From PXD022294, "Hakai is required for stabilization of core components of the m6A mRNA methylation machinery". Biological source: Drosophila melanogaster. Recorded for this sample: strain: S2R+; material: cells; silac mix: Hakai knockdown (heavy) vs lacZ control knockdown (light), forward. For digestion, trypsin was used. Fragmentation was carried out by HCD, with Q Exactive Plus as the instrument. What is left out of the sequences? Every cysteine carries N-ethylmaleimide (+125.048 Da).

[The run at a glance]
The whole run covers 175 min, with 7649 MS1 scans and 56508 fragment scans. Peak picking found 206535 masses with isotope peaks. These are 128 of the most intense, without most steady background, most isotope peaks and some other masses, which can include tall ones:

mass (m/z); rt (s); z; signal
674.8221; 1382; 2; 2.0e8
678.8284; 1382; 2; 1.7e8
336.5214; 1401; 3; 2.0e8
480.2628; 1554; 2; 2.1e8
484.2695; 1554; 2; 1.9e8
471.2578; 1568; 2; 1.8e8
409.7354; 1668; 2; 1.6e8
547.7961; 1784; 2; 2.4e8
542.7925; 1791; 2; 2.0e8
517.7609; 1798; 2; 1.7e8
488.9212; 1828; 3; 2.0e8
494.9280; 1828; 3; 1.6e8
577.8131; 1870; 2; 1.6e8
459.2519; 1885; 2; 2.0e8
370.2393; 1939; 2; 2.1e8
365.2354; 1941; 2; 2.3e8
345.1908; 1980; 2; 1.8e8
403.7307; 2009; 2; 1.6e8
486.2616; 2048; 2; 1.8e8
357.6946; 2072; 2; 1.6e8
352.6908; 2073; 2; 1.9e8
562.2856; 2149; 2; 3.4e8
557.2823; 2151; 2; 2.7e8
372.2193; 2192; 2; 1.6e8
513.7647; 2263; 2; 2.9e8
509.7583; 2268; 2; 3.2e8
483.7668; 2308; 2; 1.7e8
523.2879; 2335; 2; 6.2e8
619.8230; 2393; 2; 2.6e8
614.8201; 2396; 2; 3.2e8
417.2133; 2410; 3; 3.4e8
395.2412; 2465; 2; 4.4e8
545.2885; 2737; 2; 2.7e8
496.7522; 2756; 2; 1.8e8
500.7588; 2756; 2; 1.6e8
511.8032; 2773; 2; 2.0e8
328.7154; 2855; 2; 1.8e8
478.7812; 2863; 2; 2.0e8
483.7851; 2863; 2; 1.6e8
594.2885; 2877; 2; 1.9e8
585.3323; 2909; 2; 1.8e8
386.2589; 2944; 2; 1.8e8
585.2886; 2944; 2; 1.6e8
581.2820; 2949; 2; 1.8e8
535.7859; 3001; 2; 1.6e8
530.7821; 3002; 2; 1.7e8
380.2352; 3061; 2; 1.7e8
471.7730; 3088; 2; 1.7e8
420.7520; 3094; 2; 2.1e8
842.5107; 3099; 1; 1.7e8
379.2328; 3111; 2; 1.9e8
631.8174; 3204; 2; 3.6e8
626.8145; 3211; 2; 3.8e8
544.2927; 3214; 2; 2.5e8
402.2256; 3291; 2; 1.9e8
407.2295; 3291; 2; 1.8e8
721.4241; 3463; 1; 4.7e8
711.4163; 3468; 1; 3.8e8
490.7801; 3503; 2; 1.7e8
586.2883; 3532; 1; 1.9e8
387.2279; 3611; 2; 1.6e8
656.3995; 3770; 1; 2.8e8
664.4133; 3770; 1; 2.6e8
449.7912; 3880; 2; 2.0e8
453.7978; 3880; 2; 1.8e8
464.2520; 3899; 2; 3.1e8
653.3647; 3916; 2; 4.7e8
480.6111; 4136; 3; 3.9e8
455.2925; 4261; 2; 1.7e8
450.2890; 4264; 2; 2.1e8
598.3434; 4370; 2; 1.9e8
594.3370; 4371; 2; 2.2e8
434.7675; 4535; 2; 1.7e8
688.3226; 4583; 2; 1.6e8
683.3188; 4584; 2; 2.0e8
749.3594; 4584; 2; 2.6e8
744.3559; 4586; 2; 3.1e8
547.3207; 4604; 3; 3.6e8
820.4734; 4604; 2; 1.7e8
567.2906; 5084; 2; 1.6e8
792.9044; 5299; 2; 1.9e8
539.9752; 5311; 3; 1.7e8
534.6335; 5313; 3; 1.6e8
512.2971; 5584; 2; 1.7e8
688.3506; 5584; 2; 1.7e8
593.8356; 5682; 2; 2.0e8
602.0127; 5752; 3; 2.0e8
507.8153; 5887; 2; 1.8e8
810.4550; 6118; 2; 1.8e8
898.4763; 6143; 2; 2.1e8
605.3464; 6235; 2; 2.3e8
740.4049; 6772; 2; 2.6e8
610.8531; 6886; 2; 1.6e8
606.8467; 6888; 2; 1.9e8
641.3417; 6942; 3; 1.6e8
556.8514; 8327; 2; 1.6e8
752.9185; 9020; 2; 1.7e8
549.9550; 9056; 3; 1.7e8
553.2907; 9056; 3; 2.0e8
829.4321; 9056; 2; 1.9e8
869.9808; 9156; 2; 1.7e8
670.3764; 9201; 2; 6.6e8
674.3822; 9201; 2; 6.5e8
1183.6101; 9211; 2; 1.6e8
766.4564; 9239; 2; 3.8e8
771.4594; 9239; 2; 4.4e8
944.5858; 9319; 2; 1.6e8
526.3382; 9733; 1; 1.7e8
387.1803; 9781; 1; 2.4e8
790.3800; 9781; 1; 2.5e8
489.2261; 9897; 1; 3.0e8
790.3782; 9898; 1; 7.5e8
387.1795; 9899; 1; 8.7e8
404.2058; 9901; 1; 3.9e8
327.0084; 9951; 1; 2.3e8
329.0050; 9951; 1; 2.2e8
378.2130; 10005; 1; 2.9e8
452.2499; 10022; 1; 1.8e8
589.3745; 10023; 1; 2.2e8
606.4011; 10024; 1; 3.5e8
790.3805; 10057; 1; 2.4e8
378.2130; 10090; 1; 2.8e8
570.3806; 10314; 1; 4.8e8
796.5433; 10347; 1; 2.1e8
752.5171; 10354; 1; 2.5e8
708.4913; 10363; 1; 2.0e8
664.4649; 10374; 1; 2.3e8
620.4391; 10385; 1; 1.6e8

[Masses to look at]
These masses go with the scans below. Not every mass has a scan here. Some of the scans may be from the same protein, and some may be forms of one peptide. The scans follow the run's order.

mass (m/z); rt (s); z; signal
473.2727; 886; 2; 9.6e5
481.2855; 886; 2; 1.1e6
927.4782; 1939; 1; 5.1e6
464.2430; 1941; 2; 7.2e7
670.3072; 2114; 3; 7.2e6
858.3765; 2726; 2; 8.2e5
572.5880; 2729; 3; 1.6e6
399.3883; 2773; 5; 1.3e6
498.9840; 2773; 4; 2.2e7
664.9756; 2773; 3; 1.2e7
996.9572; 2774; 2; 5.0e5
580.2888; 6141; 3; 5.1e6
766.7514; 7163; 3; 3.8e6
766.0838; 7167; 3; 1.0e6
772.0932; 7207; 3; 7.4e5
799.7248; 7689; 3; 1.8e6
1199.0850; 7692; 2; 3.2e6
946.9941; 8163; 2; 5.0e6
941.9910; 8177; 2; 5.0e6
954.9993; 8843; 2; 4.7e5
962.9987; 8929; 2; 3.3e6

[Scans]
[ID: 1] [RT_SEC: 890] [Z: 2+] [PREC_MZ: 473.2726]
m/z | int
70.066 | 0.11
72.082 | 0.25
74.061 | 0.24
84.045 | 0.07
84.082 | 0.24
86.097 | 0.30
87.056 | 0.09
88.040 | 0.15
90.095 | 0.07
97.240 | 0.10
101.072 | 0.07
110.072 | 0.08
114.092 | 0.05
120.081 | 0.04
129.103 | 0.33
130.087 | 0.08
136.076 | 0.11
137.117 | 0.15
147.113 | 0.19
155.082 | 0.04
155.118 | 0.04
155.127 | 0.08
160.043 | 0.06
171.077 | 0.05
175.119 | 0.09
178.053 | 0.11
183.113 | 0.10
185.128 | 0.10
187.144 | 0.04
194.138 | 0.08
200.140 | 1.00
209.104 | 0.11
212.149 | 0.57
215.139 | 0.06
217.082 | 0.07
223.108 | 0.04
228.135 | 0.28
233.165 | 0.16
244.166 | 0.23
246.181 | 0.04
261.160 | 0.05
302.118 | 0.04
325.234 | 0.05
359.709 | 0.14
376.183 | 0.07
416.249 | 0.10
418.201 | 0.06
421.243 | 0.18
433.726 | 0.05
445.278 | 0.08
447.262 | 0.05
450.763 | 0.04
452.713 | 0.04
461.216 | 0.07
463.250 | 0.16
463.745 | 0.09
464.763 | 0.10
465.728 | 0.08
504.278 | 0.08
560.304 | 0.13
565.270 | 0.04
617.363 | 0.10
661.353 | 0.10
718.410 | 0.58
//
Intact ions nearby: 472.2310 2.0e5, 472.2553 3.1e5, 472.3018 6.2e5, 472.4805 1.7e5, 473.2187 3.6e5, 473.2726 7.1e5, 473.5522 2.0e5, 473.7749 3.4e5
Assignments: {"y1 +K": 147.113, "y3 +ND": 376.183, "y4 +K": 504.278, "y5 +I": 617.363, "y6 +T": 718.410, "y6(2+)": 359.709, "y7(2+) +I": 416.249, "b2 +NI": 228.135, "y1-H2O": 129.103, "y1-NH3": 130.087, "a1": 87.056, "a2": 200.140, "precursor-NH3(2+)": 464.763, "T immonium": 74.061, "K-NH3 immonium": 84.082, "L/I immonium": 86.097, "D immonium": 88.040}
First choice: NITIKNDK [fairly confident, 95%]
Source protein: Heat shock protein 68 (Hsp68, O97125) (or a close relative)

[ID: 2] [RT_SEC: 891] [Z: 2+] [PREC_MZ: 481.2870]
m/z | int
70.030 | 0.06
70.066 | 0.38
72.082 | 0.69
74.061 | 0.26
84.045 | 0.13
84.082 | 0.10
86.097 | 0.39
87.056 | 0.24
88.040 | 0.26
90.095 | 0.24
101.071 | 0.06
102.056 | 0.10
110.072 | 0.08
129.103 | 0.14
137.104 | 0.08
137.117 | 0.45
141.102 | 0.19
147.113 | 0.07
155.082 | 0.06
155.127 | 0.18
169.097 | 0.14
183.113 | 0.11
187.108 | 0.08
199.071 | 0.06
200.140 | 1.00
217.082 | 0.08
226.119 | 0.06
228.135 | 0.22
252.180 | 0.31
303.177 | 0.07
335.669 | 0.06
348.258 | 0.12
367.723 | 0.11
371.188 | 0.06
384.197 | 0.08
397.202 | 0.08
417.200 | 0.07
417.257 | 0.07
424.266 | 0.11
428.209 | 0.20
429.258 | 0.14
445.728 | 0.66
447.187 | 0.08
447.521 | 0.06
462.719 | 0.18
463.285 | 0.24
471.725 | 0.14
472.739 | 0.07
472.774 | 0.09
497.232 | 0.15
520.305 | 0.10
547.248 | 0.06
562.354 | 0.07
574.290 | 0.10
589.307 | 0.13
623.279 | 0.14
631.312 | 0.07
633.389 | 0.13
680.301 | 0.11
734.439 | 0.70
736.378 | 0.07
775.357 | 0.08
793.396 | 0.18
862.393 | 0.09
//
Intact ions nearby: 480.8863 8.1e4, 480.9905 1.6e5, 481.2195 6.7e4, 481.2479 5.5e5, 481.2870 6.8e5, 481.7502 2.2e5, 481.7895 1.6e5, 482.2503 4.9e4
Relative to scan 1, the neutral mass is about 16.03 Da heavier. The peaks in common include that scan's b2. Moved by the same mass, divided by the ion's charge: scan 1's y4 to 520.305, y5 to 633.389, y6 to 734.439, y6(2+) to 367.723, y7(2+) to 424.266.
Assignments: {"y1 +K[Label:13C(6)15N(2)]": 155.127, "y3 +ND": 384.197, "y4 +K[Label:13C(6)15N(2)]": 520.305, "y5 +I": 633.389, "y6 +T": 734.439, "y6(2+)": 367.723, "y7(2+) +I": 424.266, "b2 +NI": 228.135, "y1-H2O": 137.117, "a1": 87.056, "a2": 200.140, "precursor-NH3(2+)": 472.774, "T immonium": 74.061, "L/I immonium": 86.097, "D immonium": 88.040}
First choice: NITIK[Label:13C(6)15N(2)]NDK[Label:13C(6)15N(2)] [confident, 99%]
Source protein: Heat shock protein 68 (Hsp68, O97125) (or a close relative)

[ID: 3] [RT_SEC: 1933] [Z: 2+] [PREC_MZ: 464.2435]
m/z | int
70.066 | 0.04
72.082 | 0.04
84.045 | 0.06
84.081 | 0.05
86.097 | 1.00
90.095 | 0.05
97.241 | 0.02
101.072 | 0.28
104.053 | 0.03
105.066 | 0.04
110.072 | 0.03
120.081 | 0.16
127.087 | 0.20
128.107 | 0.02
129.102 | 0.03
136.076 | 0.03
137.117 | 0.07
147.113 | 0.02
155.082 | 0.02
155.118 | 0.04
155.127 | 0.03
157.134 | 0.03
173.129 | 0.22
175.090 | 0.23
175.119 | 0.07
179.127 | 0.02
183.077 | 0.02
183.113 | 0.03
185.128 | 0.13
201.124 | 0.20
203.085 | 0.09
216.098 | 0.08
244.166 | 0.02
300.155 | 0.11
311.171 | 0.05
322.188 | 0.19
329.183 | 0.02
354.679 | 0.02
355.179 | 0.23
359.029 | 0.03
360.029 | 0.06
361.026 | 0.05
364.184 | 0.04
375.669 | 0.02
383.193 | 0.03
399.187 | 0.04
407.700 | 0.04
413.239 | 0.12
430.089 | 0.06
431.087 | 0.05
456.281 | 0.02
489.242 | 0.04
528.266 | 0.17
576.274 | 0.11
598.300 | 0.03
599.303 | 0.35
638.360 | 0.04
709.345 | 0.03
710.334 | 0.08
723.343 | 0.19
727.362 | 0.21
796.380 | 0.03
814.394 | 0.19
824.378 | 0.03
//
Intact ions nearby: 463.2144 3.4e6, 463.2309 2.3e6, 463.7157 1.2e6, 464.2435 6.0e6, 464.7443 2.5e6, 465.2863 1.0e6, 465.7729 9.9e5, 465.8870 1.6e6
Assignments: {"y1 +R[Label:13C(6)15N(4)]": 185.128, "y2 +D": 300.155, "y3 +I": 413.239, "y4 +D": 528.266, "y5 +A": 599.303, "y6 +Q": 727.362, "y6(2+)": 364.184, "y7 +S": 814.394, "y7(2+)": 407.700, "b2 +LS": 201.124, "b3 +Q": 329.183, "y6-H2O": 709.345, "y6-NH3": 710.334, "y6-H2O(2+)": 355.179, "y7-H2O": 796.380, "y7-NH3(2+)": 399.187, "b2-H2O": 183.113, "b3-H2O": 311.171, "b4-NH3": 383.193, "a2": 173.129, "internal SQ": 216.098, "Q-NH3 immonium": 84.045, "L/I immonium": 86.097, "Q immonium": 101.072}
First choice: LSQADIDR[Label:13C(6)15N(4)] [confident, 99%]
Source protein: Heat shock protein 68 (Hsp68, O97125)

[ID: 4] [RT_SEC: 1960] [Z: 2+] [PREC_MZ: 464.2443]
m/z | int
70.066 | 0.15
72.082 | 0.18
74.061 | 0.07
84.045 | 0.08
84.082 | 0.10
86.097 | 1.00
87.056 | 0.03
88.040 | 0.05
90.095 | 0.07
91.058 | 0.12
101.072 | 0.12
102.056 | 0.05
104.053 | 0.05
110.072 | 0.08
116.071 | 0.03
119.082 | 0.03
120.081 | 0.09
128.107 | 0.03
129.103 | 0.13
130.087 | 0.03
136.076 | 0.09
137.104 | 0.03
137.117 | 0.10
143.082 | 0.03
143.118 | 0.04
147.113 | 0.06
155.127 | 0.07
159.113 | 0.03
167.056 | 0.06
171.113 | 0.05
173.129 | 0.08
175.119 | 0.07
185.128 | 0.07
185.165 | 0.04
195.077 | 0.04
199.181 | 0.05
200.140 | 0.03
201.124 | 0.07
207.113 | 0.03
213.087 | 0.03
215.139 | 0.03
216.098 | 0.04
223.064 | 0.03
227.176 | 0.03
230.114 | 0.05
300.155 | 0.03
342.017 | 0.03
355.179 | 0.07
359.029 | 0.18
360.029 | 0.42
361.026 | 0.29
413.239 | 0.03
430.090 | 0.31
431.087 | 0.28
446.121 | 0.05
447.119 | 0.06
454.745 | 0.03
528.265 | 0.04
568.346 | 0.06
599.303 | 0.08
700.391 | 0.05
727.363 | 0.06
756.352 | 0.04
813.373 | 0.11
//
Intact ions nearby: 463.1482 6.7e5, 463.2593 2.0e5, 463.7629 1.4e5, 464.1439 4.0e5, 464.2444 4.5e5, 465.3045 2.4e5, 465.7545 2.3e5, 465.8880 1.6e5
Same precursor as scan 3 and at about the same time. The peaks in common include that scan's b2, y1, y2, y3, y4, y5 and y6.
Assignments: {"y1 +R[Label:13C(6)15N(4)]": 185.128, "y2 +D": 300.155, "y3 +I": 413.239, "y4 +D": 528.265, "y5 +A": 599.303, "y6 +Q": 727.363, "b2 +LS": 201.124, "y6-H2O(2+)": 355.179, "a2": 173.129, "Q-NH3 immonium": 84.045, "L/I immonium": 86.097, "D immonium": 88.040, "Q immonium": 101.072}
First choice: LSQADIDR[Label:13C(6)15N(4)] [fairly confident, 85%]
Source protein: Heat shock protein 68 (Hsp68, O97125)

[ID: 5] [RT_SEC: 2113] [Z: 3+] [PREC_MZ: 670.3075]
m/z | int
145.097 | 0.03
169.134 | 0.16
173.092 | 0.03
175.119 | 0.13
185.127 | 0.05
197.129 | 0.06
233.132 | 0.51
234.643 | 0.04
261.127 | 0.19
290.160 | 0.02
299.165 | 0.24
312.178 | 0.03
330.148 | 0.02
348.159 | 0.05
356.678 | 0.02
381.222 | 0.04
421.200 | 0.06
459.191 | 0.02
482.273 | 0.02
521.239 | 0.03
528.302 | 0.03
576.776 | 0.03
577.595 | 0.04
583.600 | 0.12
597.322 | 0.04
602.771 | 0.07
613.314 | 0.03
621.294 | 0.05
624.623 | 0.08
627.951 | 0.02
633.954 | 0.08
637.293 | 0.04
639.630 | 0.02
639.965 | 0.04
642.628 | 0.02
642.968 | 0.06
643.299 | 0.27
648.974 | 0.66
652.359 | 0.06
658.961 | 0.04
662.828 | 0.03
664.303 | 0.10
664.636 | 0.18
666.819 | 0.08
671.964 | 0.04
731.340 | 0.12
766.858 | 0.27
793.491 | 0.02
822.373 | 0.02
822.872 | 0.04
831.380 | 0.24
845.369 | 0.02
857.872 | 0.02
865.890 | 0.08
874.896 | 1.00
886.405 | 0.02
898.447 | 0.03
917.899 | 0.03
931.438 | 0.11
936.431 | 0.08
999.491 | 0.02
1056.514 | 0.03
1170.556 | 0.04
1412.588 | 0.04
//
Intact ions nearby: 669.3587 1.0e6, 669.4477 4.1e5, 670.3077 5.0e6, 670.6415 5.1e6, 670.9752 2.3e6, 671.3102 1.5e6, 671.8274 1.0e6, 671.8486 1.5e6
Assignments: {"y1 +R": 175.119, "y2 +H": 312.178, "y3(2+) +R": 234.643, "y4 +E": 597.322, "y4(2+)": 299.165, "y5(2+) +D": 356.678, "y6(2+) +E": 421.200, "y8(2+) +AE": 521.239, "y9(2+) +Y": 602.771, "y10(2+) +K": 666.819, "y11(2+) +E": 731.340, "y12(2+) +A": 766.858, "y13(2+) +E": 831.380, "y14(2+) +S": 874.896, "y14(3+)": 583.600, "y15(2+) +L": 931.438, "y15(3+)": 621.294, "b2 +M[Oxidation]L": 261.127, "b3 +S": 348.159, "b12": 1412.588, "b15(2+) +ERH": 917.899, "y4-H2O(2+)": 290.160, "y13-H2O(2+)": 822.373, "y13-NH3(2+)": 822.872, "y14-H2O(2+)": 865.890, "b2-CH4SO": 197.129, "b3-H2O": 330.148, "b4-H2O": 459.191, "a2": 233.132, "precursor-CH4SO(3+)": 648.974, "precursor-H2O(3+)": 664.303, "precursor-NH3(3+)": 664.636}
First choice: M[Oxidation]LSEAEKYAEEDERHR [confident, 99%]
Source protein: Heat shock protein 68 (Hsp68, O97125)

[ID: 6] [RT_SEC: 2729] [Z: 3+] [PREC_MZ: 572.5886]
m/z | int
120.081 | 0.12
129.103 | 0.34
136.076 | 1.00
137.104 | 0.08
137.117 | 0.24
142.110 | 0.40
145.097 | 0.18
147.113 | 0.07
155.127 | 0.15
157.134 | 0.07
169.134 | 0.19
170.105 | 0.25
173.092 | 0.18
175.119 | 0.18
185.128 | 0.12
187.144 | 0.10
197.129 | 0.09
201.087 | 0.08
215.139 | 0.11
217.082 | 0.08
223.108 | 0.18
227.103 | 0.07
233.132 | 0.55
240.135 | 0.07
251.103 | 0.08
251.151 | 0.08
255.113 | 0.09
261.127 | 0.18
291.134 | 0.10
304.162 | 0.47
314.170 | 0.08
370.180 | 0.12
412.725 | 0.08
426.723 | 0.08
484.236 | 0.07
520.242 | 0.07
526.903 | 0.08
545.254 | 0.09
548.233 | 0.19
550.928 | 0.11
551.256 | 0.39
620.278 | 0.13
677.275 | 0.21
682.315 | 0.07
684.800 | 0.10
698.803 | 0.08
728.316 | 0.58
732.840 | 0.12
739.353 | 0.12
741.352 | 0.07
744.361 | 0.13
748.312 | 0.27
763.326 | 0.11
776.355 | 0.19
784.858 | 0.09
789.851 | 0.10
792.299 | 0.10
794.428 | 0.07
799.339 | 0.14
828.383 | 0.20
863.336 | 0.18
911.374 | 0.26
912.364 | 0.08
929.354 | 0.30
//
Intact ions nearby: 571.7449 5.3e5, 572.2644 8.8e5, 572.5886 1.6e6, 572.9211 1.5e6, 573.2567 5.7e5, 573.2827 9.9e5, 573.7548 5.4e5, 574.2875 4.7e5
Against scan 5, the neutral mass is about 293.16 Da lighter. Shared peaks include that scan's b2 and y1. Moved by the same mass, divided by the ion's charge: that scan's y4 to 304.162 (y2 here), y12(2+) to 620.278 (y10(2+) here), y13(2+) to 684.800 (y11(2+) here), y14(2+) to 728.316 (y12(2+) here), y15(2+) to 784.858 (y13(2+) here).
Assignments: {"y1 +R": 175.119, "y2 +E": 304.162, "y6": 748.312, "y7 +Y": 911.374, "y10(2+) +AEK": 620.278, "y11(2+) +E": 684.800, "y12(2+) +S": 728.316, "y13(2+) +L": 784.858, "b2 +M[Oxidation]L": 261.127, "b6": 677.275, "b9(2+) +KYA": 520.242, "b2-CH4SO": 197.129, "a2": 233.132, "precursor-CH4SO(3+)": 551.256, "internal EA-CO": 173.092, "internal EA": 201.087, "internal SE": 217.082, "Y immonium": 136.076}
First choice: M[Oxidation]LSEAEKYAEEDER [confident, 99%]
Source protein: Heat shock protein 68 (Hsp68, O97125)

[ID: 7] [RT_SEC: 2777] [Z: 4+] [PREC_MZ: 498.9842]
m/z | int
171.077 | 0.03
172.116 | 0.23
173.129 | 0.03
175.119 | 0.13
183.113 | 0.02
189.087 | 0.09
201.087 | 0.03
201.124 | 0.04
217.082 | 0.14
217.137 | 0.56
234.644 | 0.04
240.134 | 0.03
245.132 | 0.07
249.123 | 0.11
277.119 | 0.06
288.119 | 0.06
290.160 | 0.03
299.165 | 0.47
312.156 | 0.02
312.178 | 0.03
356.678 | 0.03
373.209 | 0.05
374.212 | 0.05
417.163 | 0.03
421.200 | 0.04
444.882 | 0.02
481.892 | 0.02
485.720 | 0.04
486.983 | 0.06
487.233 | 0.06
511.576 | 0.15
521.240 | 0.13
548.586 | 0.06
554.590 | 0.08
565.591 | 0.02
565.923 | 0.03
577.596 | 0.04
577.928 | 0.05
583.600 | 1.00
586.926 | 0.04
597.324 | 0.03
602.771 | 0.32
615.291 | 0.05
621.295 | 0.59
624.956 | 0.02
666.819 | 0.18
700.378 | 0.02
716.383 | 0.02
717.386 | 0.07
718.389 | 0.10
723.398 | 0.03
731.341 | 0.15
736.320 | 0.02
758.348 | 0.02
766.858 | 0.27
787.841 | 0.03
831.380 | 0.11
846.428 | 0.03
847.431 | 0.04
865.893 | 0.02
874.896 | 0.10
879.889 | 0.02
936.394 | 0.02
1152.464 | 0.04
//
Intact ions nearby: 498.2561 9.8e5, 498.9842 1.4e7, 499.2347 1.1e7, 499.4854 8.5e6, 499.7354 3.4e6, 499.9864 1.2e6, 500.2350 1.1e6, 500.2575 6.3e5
Relative to scan 5, this peptide measures about 15.99 Da lighter. Recurring here: scan 5's y9(2+), y10(2+), y11(2+), y12(2+), y13(2+), y14(2+), y14(3+) and y15(3+). Moved by the same mass: that scan's b2 to 245.132.
Assignments: {"y1 +R": 175.119, "y2 +H": 312.178, "y3(2+) +R": 234.644, "y4 +E": 597.324, "y4(2+)": 299.165, "y5(2+) +D": 356.678, "y6(2+) +E": 421.200, "y7(2+) +E": 485.720, "y8(2+) +A": 521.240, "y9(2+) +Y": 602.771, "y10(2+) +K": 666.819, "y10(3+)": 444.882, "y11(2+) +E": 731.341, "y12(2+) +A": 766.858, "y12(3+)": 511.576, "y13(2+) +E": 831.380, "y13(3+)": 554.590, "y14(2+) +S": 874.896, "y14(3+)": 583.600, "y15(3+) +L": 621.295, "b2 +ML": 245.132, "y4-H2O(2+)": 290.160, "y12-NH3(2+)": 758.348, "y14-H2O(2+)": 865.893, "a2": 217.137, "internal LS-CO": 173.129, "internal LS-H2O": 183.113, "internal SE-CO": 189.087, "internal EA": 201.087, "internal LS": 201.124, "internal SE": 217.082, "internal SEA": 288.119, "internal SEAE": 417.163}
First choice: MLSEAEKYAEEDERHR [confident, 99%]
Source protein: Heat shock protein 68 (Hsp68, O97125)

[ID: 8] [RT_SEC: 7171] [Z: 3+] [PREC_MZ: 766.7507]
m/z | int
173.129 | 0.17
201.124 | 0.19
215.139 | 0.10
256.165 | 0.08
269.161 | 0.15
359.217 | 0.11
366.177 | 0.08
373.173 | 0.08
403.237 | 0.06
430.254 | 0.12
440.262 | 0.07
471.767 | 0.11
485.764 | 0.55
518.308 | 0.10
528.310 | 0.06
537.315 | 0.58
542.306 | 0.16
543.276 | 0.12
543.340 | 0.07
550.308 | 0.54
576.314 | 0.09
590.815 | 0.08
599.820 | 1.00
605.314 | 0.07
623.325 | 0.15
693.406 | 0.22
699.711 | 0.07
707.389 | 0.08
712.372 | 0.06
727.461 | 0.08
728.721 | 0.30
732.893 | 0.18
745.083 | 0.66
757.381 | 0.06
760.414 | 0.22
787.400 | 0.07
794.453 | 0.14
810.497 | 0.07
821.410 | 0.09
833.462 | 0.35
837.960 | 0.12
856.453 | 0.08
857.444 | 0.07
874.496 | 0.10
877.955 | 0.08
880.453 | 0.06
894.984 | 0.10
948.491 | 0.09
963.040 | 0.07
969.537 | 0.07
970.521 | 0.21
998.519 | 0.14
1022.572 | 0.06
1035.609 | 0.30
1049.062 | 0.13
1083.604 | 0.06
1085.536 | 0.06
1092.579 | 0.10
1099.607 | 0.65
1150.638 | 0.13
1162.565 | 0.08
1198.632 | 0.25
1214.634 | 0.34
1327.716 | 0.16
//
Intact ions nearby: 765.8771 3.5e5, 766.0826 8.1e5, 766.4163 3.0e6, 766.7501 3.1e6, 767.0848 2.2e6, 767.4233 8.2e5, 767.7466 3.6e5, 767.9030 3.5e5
Assignments: {"y4": 440.262, "y5 +P": 537.315, "y5(2+)": 269.161, "y7 +GV": 693.406, "y8 +T": 794.453, "y10 +DL": 1022.572, "b7": 757.381, "b8 +V": 856.453, "b9 +L": 969.537, "y11-H2O(2+)": 576.314, "precursor-NH3(3+)": 760.414}
First choice: ALTKDNNVLGTFDLTGVPPAPR isolated at M+2 [fairly confident, 90%]
Source protein: Heat shock protein 68 (Hsp68, O97125)

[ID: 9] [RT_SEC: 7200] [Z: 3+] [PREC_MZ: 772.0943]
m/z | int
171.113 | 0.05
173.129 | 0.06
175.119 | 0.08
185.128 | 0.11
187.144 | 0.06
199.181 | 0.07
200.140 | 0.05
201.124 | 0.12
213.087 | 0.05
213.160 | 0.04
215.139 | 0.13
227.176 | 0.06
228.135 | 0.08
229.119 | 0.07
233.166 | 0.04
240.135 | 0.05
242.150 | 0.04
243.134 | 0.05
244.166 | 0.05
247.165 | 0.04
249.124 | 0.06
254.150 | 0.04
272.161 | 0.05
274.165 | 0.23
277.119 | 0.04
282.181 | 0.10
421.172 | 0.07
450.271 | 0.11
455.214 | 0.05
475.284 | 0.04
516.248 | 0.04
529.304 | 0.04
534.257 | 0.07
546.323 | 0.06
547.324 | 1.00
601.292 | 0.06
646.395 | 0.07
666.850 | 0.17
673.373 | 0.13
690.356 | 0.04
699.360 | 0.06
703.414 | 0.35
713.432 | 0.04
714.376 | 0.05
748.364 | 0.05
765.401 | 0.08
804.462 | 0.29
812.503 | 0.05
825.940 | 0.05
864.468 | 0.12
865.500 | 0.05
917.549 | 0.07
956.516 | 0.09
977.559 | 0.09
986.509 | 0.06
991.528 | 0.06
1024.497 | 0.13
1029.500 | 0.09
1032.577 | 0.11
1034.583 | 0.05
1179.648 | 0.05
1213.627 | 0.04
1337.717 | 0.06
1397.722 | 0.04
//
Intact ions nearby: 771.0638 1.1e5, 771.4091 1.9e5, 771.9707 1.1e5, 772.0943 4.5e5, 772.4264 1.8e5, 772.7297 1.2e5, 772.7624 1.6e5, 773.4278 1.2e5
Assignments: {"y2 +PR[Label:13C(6)15N(4)]": 282.181, "y4 +PA": 450.271, "y5 +P": 547.324, "y5(2+)": 274.165, "y6 +V": 646.395, "y7 +G": 703.414, "y8 +T": 804.462, "y9 +L": 917.549, "y10 +D": 1032.577, "y11 +F": 1179.648, "y13 +GT": 1337.717, "b2 +AL": 185.128, "b7": 765.401, "b8 +V": 864.468, "b9 +L": 977.559, "b10 +G": 1034.583, "b13 +TFD": 1397.722, "b13(2+)": 699.360, "b7-NH3": 748.364, "b13-H2O(2+)": 690.356, "b16-H2O(2+)": 825.940, "internal LG": 171.113, "internal LT-CO": 187.144, "internal DL-CO": 201.124, "internal VL": 213.160, "internal LT": 215.139, "internal DL": 229.119, "internal TF": 249.124, "internal GVP": 254.150, "internal LGT": 272.161, "internal GTFD": 421.172}
First choice: ALTK[Label:13C(6)15N(2)]DNNVLGTFDLTGVPPAPR[Label:13C(6)15N(4)] [confident, 99%]
Source protein: Heat shock protein 68 (Hsp68, O97125)

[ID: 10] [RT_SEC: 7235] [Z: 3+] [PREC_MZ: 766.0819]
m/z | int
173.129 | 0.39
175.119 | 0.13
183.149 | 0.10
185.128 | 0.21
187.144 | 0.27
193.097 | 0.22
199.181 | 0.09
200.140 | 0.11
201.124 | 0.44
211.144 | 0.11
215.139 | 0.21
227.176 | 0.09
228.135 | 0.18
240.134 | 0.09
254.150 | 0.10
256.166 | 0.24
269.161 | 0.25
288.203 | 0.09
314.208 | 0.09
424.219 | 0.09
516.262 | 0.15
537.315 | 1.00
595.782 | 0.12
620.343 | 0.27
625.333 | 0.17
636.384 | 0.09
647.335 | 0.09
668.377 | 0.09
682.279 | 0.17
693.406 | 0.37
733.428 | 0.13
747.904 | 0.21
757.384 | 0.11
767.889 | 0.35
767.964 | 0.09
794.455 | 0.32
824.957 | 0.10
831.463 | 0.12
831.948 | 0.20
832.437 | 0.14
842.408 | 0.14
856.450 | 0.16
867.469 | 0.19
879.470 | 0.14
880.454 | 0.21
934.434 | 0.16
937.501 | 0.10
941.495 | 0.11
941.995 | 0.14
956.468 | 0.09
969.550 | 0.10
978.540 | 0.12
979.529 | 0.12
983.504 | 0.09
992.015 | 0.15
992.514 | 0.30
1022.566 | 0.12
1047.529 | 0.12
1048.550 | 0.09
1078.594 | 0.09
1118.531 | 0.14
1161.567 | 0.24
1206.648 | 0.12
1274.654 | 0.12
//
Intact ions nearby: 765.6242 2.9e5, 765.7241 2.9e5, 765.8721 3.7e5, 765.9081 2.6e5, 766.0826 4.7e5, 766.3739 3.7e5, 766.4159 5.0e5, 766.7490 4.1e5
Assignments: {"y1 +R": 175.119, "y5": 537.315, "y5(2+)": 269.161, "y6 +V": 636.384, "y7 +G": 693.406, "y8 +T": 794.455, "y10 +DL": 1022.566, "y18(2+)": 941.995, "b2 +AL": 185.128, "b7": 757.384, "b8 +V": 856.450, "b6-H2O": 625.333, "internal GVP": 254.150}
First choice: ALTKDNNVLGTFDLTGVPPAPR [confident, 99%]
Source protein: Heat shock protein 68 (Hsp68, O97125)

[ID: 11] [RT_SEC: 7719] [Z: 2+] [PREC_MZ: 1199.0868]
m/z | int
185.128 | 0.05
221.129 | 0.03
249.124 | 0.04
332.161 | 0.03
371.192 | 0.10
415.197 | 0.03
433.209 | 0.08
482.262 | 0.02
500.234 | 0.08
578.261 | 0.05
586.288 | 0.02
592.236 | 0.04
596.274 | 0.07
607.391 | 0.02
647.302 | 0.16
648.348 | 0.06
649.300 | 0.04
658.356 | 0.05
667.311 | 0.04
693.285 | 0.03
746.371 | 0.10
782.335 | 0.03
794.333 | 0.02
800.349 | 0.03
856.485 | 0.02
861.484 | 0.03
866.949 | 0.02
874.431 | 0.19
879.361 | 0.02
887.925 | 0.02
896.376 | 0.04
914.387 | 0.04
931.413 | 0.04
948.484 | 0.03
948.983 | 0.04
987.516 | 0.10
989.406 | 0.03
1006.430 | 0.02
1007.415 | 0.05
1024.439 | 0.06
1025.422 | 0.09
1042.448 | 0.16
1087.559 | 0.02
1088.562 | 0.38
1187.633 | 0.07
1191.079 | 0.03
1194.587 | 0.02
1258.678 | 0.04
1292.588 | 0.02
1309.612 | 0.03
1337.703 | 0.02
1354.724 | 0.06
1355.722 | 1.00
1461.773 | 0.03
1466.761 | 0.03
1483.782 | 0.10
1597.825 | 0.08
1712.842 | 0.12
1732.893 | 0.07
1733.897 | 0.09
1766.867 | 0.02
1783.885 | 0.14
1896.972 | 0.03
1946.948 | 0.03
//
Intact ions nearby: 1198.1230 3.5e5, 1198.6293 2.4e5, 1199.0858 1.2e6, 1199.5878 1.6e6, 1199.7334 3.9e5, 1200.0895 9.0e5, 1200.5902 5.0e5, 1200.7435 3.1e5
Assignments: {"y1 +R[Label:13C(6)15N(4)]": 185.128, "y3 +GE": 371.192, "y4 +E": 500.234, "y5 +F": 647.302, "y6 +V": 746.371, "y7 +Q": 874.431, "y8 +I": 987.516, "y9 +T": 1088.562, "y10 +V": 1187.633, "y11 +A": 1258.678, "y12 +P": 1355.722, "y13 +Q": 1483.782, "y14 +N": 1597.825, "y15 +D": 1712.842, "y16 +A": 1783.885, "y17 +Y": 1946.948, "b2 +TF": 249.124, "b7": 800.349, "b8 +N": 914.387, "b9 +Q": 1042.448, "b12 +PAV": 1309.612, "y12-H2O": 1337.703, "y13-NH3": 1466.761, "y16-NH3": 1766.867, "b3-H2O": 332.161, "b4-H2O": 433.209, "b5-H2O": 596.274, "b6-H2O": 667.311, "b7-H2O": 782.335, "b8-H2O": 896.376, "b9-H2O": 1024.439, "b9-NH3": 1025.422, "b12-NH3": 1292.588, "a2": 221.129}
First choice: TFTTYADNQPAVTIQVFEGER[Label:13C(6)15N(4)] [confident, 99%]
Source protein: Heat shock protein 68 (Hsp68, O97125)

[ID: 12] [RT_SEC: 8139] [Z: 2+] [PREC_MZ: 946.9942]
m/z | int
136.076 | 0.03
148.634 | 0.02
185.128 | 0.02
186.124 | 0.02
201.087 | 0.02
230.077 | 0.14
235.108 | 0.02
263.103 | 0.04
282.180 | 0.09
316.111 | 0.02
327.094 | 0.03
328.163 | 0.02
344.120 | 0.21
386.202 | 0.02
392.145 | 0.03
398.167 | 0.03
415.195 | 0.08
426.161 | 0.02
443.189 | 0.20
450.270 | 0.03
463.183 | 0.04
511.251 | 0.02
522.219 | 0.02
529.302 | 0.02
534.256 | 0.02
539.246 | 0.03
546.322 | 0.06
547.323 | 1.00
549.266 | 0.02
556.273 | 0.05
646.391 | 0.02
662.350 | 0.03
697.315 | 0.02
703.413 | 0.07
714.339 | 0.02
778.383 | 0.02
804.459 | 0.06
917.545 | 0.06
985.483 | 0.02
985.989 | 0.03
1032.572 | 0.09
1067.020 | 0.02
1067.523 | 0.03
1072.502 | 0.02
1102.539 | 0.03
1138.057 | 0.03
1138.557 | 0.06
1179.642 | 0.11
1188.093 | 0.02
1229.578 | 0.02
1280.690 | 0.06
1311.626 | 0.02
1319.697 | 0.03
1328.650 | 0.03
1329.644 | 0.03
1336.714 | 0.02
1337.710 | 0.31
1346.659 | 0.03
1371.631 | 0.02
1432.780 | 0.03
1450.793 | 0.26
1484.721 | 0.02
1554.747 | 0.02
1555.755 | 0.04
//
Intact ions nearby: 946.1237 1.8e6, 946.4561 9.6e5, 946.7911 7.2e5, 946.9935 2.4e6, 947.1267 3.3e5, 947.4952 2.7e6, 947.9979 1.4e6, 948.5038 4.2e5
Compared with scan 9, this peptide measures about 421.29 Da lighter. The peaks in common include that scan's y5, y6, y7, y8, y9, y10, y11 and y13. Moved by the same mass: scan 9's b7 to 344.120 (b3 here), b8 to 443.189 (b4 here), b9 to 556.273 (b5 here).
Assignments: {"y1 +R[Label:13C(6)15N(4)]": 185.128, "y2 +P": 282.180, "y4 +PA": 450.270, "y5 +P": 547.323, "y6 +V": 646.391, "y7 +G": 703.413, "y8 +T": 804.459, "y9 +L": 917.545, "y10 +D": 1032.572, "y11 +F": 1179.642, "y12 +T": 1280.690, "y13 +G": 1337.710, "y14 +L": 1450.793, "b2 +DN": 230.077, "b3 +N": 344.120, "b4 +V": 443.189, "b5 +L": 556.273, "b7 +GT": 714.339, "b13": 1346.659, "y13-H2O": 1319.697, "y14-H2O": 1432.780, "b3-NH3": 327.094, "b4-NH3": 426.161, "b5-NH3": 539.246, "b7-NH3": 697.315, "b10-NH3": 1072.502, "b12-H2O": 1229.578, "b13-H2O": 1328.650, "b13-NH3": 1329.644, "a4": 415.195, "internal FD-CO": 235.108, "internal FD": 263.103, "internal NNV": 328.163}
First choice: DNNVLGTFDLTGVPPAPR[Label:13C(6)15N(4)] [confident, 99%]
Source protein: Heat shock protein 68 (Hsp68, O97125)

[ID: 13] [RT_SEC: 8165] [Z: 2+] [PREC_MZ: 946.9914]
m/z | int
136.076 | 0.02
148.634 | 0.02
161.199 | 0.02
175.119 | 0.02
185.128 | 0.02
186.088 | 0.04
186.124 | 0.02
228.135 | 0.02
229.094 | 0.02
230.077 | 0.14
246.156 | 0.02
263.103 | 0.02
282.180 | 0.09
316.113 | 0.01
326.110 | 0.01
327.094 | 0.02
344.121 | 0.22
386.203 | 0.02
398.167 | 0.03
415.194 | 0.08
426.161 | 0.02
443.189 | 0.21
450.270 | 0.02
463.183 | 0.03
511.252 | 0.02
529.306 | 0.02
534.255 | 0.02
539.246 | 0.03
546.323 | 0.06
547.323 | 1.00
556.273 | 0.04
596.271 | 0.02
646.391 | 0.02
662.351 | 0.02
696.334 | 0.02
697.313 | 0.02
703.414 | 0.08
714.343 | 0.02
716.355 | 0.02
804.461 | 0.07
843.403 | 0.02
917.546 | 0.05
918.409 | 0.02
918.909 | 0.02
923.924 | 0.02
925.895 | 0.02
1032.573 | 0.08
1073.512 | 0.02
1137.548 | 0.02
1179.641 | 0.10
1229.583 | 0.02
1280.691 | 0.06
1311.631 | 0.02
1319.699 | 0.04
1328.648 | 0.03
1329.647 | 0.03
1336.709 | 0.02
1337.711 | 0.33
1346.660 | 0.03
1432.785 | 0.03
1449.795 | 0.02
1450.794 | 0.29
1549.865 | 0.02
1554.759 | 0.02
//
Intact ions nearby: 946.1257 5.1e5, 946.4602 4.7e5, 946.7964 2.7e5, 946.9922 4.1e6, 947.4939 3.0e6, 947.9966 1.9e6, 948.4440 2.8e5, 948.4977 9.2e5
Same precursor as scan 12 and at about the same time. Recurring here: that scan's y7, y8, y9, y10, y11, y12, y13 and y14.
Assignments: {"y1 +R[Label:13C(6)15N(4)]": 185.128, "y2 +P": 282.180, "y4 +PA": 450.270, "y5 +P": 547.323, "y6 +V": 646.391, "y7 +G": 703.414, "y8 +T": 804.461, "y9 +L": 917.546, "y10 +D": 1032.573, "y11 +F": 1179.641, "y12 +T": 1280.691, "y13 +G": 1337.711, "y14 +L": 1450.794, "y15 +V": 1549.865, "b2 +DN": 230.077, "b3 +N": 344.121, "b4 +V": 443.189, "b5 +L": 556.273, "b7 +GT": 714.343, "b13": 1346.660, "y13-H2O": 1319.699, "y14-H2O": 1432.785, "b3-H2O": 326.110, "b3-NH3": 327.094, "b4-NH3": 426.161, "b5-NH3": 539.246, "b6-NH3": 596.271, "b7-H2O": 696.334, "b7-NH3": 697.313, "b8-H2O": 843.403, "b12-H2O": 1229.583, "b13-H2O": 1328.648, "a4": 415.194, "internal NN": 229.094, "internal FD": 263.103, "b13-H2O iso1": 1329.647}
First choice: DNNVLGTFDLTGVPPAPR[Label:13C(6)15N(4)] [confident, 99%]
Source protein: Heat shock protein 68 (Hsp68, O97125)

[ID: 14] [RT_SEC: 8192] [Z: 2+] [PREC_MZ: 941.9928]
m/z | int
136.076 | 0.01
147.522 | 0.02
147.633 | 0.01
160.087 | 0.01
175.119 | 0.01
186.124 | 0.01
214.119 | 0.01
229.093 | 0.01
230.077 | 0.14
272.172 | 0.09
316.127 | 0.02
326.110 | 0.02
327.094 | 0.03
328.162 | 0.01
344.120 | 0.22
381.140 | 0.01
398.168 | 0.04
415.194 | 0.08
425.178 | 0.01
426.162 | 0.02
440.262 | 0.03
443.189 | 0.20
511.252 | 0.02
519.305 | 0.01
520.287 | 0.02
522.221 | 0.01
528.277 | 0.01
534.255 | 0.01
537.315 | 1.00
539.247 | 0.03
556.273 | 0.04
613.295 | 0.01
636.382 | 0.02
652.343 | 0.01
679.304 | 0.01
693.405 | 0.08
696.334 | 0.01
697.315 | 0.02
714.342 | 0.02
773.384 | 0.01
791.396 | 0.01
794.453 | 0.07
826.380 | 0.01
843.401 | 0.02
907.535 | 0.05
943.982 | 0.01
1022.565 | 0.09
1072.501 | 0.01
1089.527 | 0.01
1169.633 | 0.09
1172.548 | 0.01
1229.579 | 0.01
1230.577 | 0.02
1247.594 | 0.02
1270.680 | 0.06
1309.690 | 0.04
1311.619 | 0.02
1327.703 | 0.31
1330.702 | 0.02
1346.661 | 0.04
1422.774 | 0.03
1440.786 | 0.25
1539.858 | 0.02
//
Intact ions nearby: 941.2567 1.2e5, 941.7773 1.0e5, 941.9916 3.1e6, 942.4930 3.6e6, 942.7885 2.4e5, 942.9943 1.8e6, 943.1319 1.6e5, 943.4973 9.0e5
Against scan 13, the neutral mass is about 10.00 Da lighter. Recurring here: that scan's b2, b3, b4, b5, b7 and b13. Shifted by that mass: scan 13's y4 to 440.262, y5 to 537.315, y6 to 636.382, y7 to 693.405, y8 to 794.453.
Assignments: {"y1 +R": 175.119, "y2 +P": 272.172, "y4 +PA": 440.262, "y5 +P": 537.315, "y6 +V": 636.382, "y7 +G": 693.405, "y8 +T": 794.453, "y9 +L": 907.535, "y10 +D": 1022.565, "y11 +F": 1169.633, "y12 +T": 1270.680, "y13 +G": 1327.703, "y14 +L": 1440.786, "y15 +V": 1539.858, "b2 +DN": 230.077, "b3 +N": 344.120, "b4 +V": 443.189, "b5 +L": 556.273, "b6 +G": 613.295, "b7 +T": 714.342, "b10 +FDL": 1089.527, "b12 +TG": 1247.594, "b13 +V": 1346.661, "y5-NH3": 520.287, "y13-H2O": 1309.690, "y14-H2O": 1422.774, "b3-H2O": 326.110, "b3-NH3": 327.094, "b4-H2O": 425.178, "b4-NH3": 426.162, "b5-NH3": 539.247, "b7-H2O": 696.334, "b7-NH3": 697.315, "b8-H2O": 843.401, "b10-NH3": 1072.501, "b12-H2O": 1229.579, "a3": 316.127, "a4": 415.194, "a5": 528.277, "internal NV-CO": 186.124, "internal NV": 214.119, "internal NN": 229.093, "internal NNV": 328.162, "b12-H2O iso1": 1230.577}
First choice: DNNVLGTFDLTGVPPAPR [confident, 99%]
Source protein: Heat shock protein 68 (Hsp68, O97125)

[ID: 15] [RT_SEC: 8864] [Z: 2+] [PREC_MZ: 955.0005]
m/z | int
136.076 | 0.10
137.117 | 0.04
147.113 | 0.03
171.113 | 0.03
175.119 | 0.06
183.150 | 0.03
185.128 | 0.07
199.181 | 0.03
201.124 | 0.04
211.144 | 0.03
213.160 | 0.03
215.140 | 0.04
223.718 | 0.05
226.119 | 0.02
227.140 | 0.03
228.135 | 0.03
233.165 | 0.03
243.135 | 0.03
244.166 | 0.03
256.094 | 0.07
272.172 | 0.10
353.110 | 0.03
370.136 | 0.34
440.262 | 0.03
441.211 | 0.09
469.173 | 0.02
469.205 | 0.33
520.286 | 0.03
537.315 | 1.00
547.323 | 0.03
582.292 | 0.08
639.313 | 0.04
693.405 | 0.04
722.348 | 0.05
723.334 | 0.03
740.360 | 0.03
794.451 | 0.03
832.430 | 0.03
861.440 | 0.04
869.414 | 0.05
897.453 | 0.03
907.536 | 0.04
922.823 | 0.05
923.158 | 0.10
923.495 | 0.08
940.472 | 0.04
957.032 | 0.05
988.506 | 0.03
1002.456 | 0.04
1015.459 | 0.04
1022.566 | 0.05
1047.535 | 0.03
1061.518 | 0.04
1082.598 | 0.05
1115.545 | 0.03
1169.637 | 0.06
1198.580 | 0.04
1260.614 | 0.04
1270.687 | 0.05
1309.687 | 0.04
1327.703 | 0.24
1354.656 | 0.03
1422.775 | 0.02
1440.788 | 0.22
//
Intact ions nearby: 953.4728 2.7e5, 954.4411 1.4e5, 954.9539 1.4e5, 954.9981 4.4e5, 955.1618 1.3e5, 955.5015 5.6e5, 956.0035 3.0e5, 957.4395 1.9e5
Relative to scan 14, the neutral mass is about 26.02 Da heavier. Shared peaks include scan 14's y7, y8, y9, y10, y11, y12, y13 and y14. Shifted by that mass: that scan's b2 to 256.094, b3 to 370.136, b4 to 469.205, b5 to 582.292, b6 to 639.313.
Assignments: {"y1 +R": 175.119, "y2 +P": 272.172, "y4 +PA": 440.262, "y5 +P": 537.315, "y7 +GV": 693.405, "y8 +T": 794.451, "y9 +L": 907.536, "y10 +D": 1022.566, "y11 +F": 1169.637, "y12 +T": 1270.687, "y13 +G": 1327.703, "y14 +L": 1440.788, "b2 +[Delta:H(2)C(2)]-DN": 256.094, "b3 +N": 370.136, "b4 +V": 469.205, "b5 +L": 582.292, "b6 +G": 639.313, "b7 +T": 740.360, "b9 +FD": 1002.456, "b10 +L": 1115.545, "y5-NH3": 520.286, "y13-H2O": 1309.687, "y14-H2O": 1422.775, "b3-NH3": 353.110, "b7-H2O": 722.348, "b7-NH3": 723.334, "b8-H2O": 869.414, "b11-H2O": 1198.580, "b13-H2O": 1354.656, "a4": 441.211, "internal LG": 171.113, "internal VL": 213.160, "internal LT": 215.140}
First choice: [Delta:H(2)C(2)]-DNNVLGTFDLTGVPPAPR [leaning, 80%]
Source protein: Heat shock protein 68 (Hsp68, O97125), if the peptide is right

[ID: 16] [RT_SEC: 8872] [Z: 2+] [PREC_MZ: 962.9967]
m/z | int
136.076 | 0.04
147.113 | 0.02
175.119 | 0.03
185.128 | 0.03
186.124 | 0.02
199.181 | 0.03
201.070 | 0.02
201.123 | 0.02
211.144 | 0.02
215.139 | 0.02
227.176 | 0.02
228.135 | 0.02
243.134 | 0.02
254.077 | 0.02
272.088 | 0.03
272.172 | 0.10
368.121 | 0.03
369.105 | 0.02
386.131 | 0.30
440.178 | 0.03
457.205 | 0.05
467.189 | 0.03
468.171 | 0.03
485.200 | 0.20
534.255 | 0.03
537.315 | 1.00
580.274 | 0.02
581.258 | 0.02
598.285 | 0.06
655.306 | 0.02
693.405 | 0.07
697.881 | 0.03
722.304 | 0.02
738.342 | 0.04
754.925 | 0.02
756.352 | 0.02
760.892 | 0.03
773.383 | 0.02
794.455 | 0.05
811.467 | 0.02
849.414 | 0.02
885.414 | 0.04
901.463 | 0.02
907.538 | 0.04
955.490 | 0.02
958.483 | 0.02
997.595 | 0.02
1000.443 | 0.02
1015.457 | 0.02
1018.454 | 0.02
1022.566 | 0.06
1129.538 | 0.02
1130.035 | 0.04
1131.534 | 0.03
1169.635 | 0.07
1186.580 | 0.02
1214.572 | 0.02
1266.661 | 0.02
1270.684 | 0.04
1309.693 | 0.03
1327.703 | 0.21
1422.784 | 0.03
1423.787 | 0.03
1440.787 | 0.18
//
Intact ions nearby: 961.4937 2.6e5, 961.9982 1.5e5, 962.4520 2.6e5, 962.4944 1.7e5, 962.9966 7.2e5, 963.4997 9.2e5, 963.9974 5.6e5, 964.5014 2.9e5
Assignments: {"y1 +R": 175.119, "y2 +P": 272.172, "y5 +PPA": 537.315, "y7 +GV": 693.405, "y8 +T": 794.455, "y9 +L": 907.538, "y10 +D": 1022.566, "y11 +F": 1169.635, "y12 +T": 1270.684, "y13 +G": 1327.703, "y14 +L": 1440.787, "b2 +[Acetyl]-DN": 272.088, "b3 +N": 386.131, "b4 +V": 485.200, "b5 +L": 598.285, "b6 +G": 655.306, "b7 +T": 756.352, "b9 +FD": 1018.454, "b10 +L": 1131.534, "y13-H2O": 1309.693, "y14-H2O": 1422.784, "b2-H2O": 254.077, "b3-H2O": 368.121, "b3-NH3": 369.105, "b4-H2O": 467.189, "b4-NH3": 468.171, "b5-H2O": 580.274, "b5-NH3": 581.258, "b7-H2O": 738.342, "b8-H2O": 885.414, "b9-H2O": 1000.443, "b11-H2O": 1214.572, "a4": 457.205, "internal LT": 215.139, "y14-H2O iso1": 1423.787}
First choice: [Acetyl]-DNNVLGTFDLTGVPPAPR [doubtful, 30%]
Source protein: Heat shock protein 68 (Hsp68, O97125), if the peptide is right

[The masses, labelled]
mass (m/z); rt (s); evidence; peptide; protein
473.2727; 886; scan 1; NITIKNDK; Hsp68 (or a close relative)
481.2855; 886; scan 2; NITIK[Label:13C(6)15N(2)]NDK[Label:13C(6)15N(2)]; Hsp68 (or a close relative)
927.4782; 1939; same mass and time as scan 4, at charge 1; LSQADIDR[Label:13C(6)15N(4)]; Hsp68
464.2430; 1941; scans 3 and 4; LSQADIDR[Label:13C(6)15N(4)]; Hsp68
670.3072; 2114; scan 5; M[Oxidation]LSEAEKYAEEDERHR; Hsp68
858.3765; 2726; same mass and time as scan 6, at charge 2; M[Oxidation]LSEAEKYAEEDER; Hsp68
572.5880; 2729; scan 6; M[Oxidation]LSEAEKYAEEDER; Hsp68
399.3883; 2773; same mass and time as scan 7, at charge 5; MLSEAEKYAEEDERHR; Hsp68
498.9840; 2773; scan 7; MLSEAEKYAEEDERHR; Hsp68
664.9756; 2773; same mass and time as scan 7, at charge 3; MLSEAEKYAEEDERHR; Hsp68
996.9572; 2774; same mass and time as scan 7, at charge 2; MLSEAEKYAEEDERHR; Hsp68
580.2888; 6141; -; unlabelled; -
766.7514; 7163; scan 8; ALTKDNNVLGTFDLTGVPPAPR isolated at M+2; Hsp68
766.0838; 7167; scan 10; ALTKDNNVLGTFDLTGVPPAPR; Hsp68
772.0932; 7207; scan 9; ALTK[Label:13C(6)15N(2)]DNNVLGTFDLTGVPPAPR[Label:13C(6)15N(4)]; Hsp68
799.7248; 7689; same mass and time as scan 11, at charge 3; TFTTYADNQPAVTIQVFEGER[Label:13C(6)15N(4)]; Hsp68
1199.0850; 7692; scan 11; TFTTYADNQPAVTIQVFEGER[Label:13C(6)15N(4)]; Hsp68
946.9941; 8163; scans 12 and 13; DNNVLGTFDLTGVPPAPR[Label:13C(6)15N(4)]; Hsp68
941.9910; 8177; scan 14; DNNVLGTFDLTGVPPAPR; Hsp68
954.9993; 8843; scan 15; [Delta:H(2)C(2)]-DNNVLGTFDLTGVPPAPR (uncertain); Hsp68, if the peptide is right
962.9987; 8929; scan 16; [Acetyl]-DNNVLGTFDLTGVPPAPR (only a guess); Hsp68, if the peptide is right

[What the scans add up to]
- Scans 1, 2, 3, 4, 5, 6, 7, 8, 9, 10, 11, 12, 13 and 14: 7 peptides of Heat shock protein 68 (Hsp68, O97125). These scans cover residues 425-467, 498-505 and 508-531 of its 635 residues. 1 of the peptides could also come from a close relative. Scans 15 and 16 may belong here too.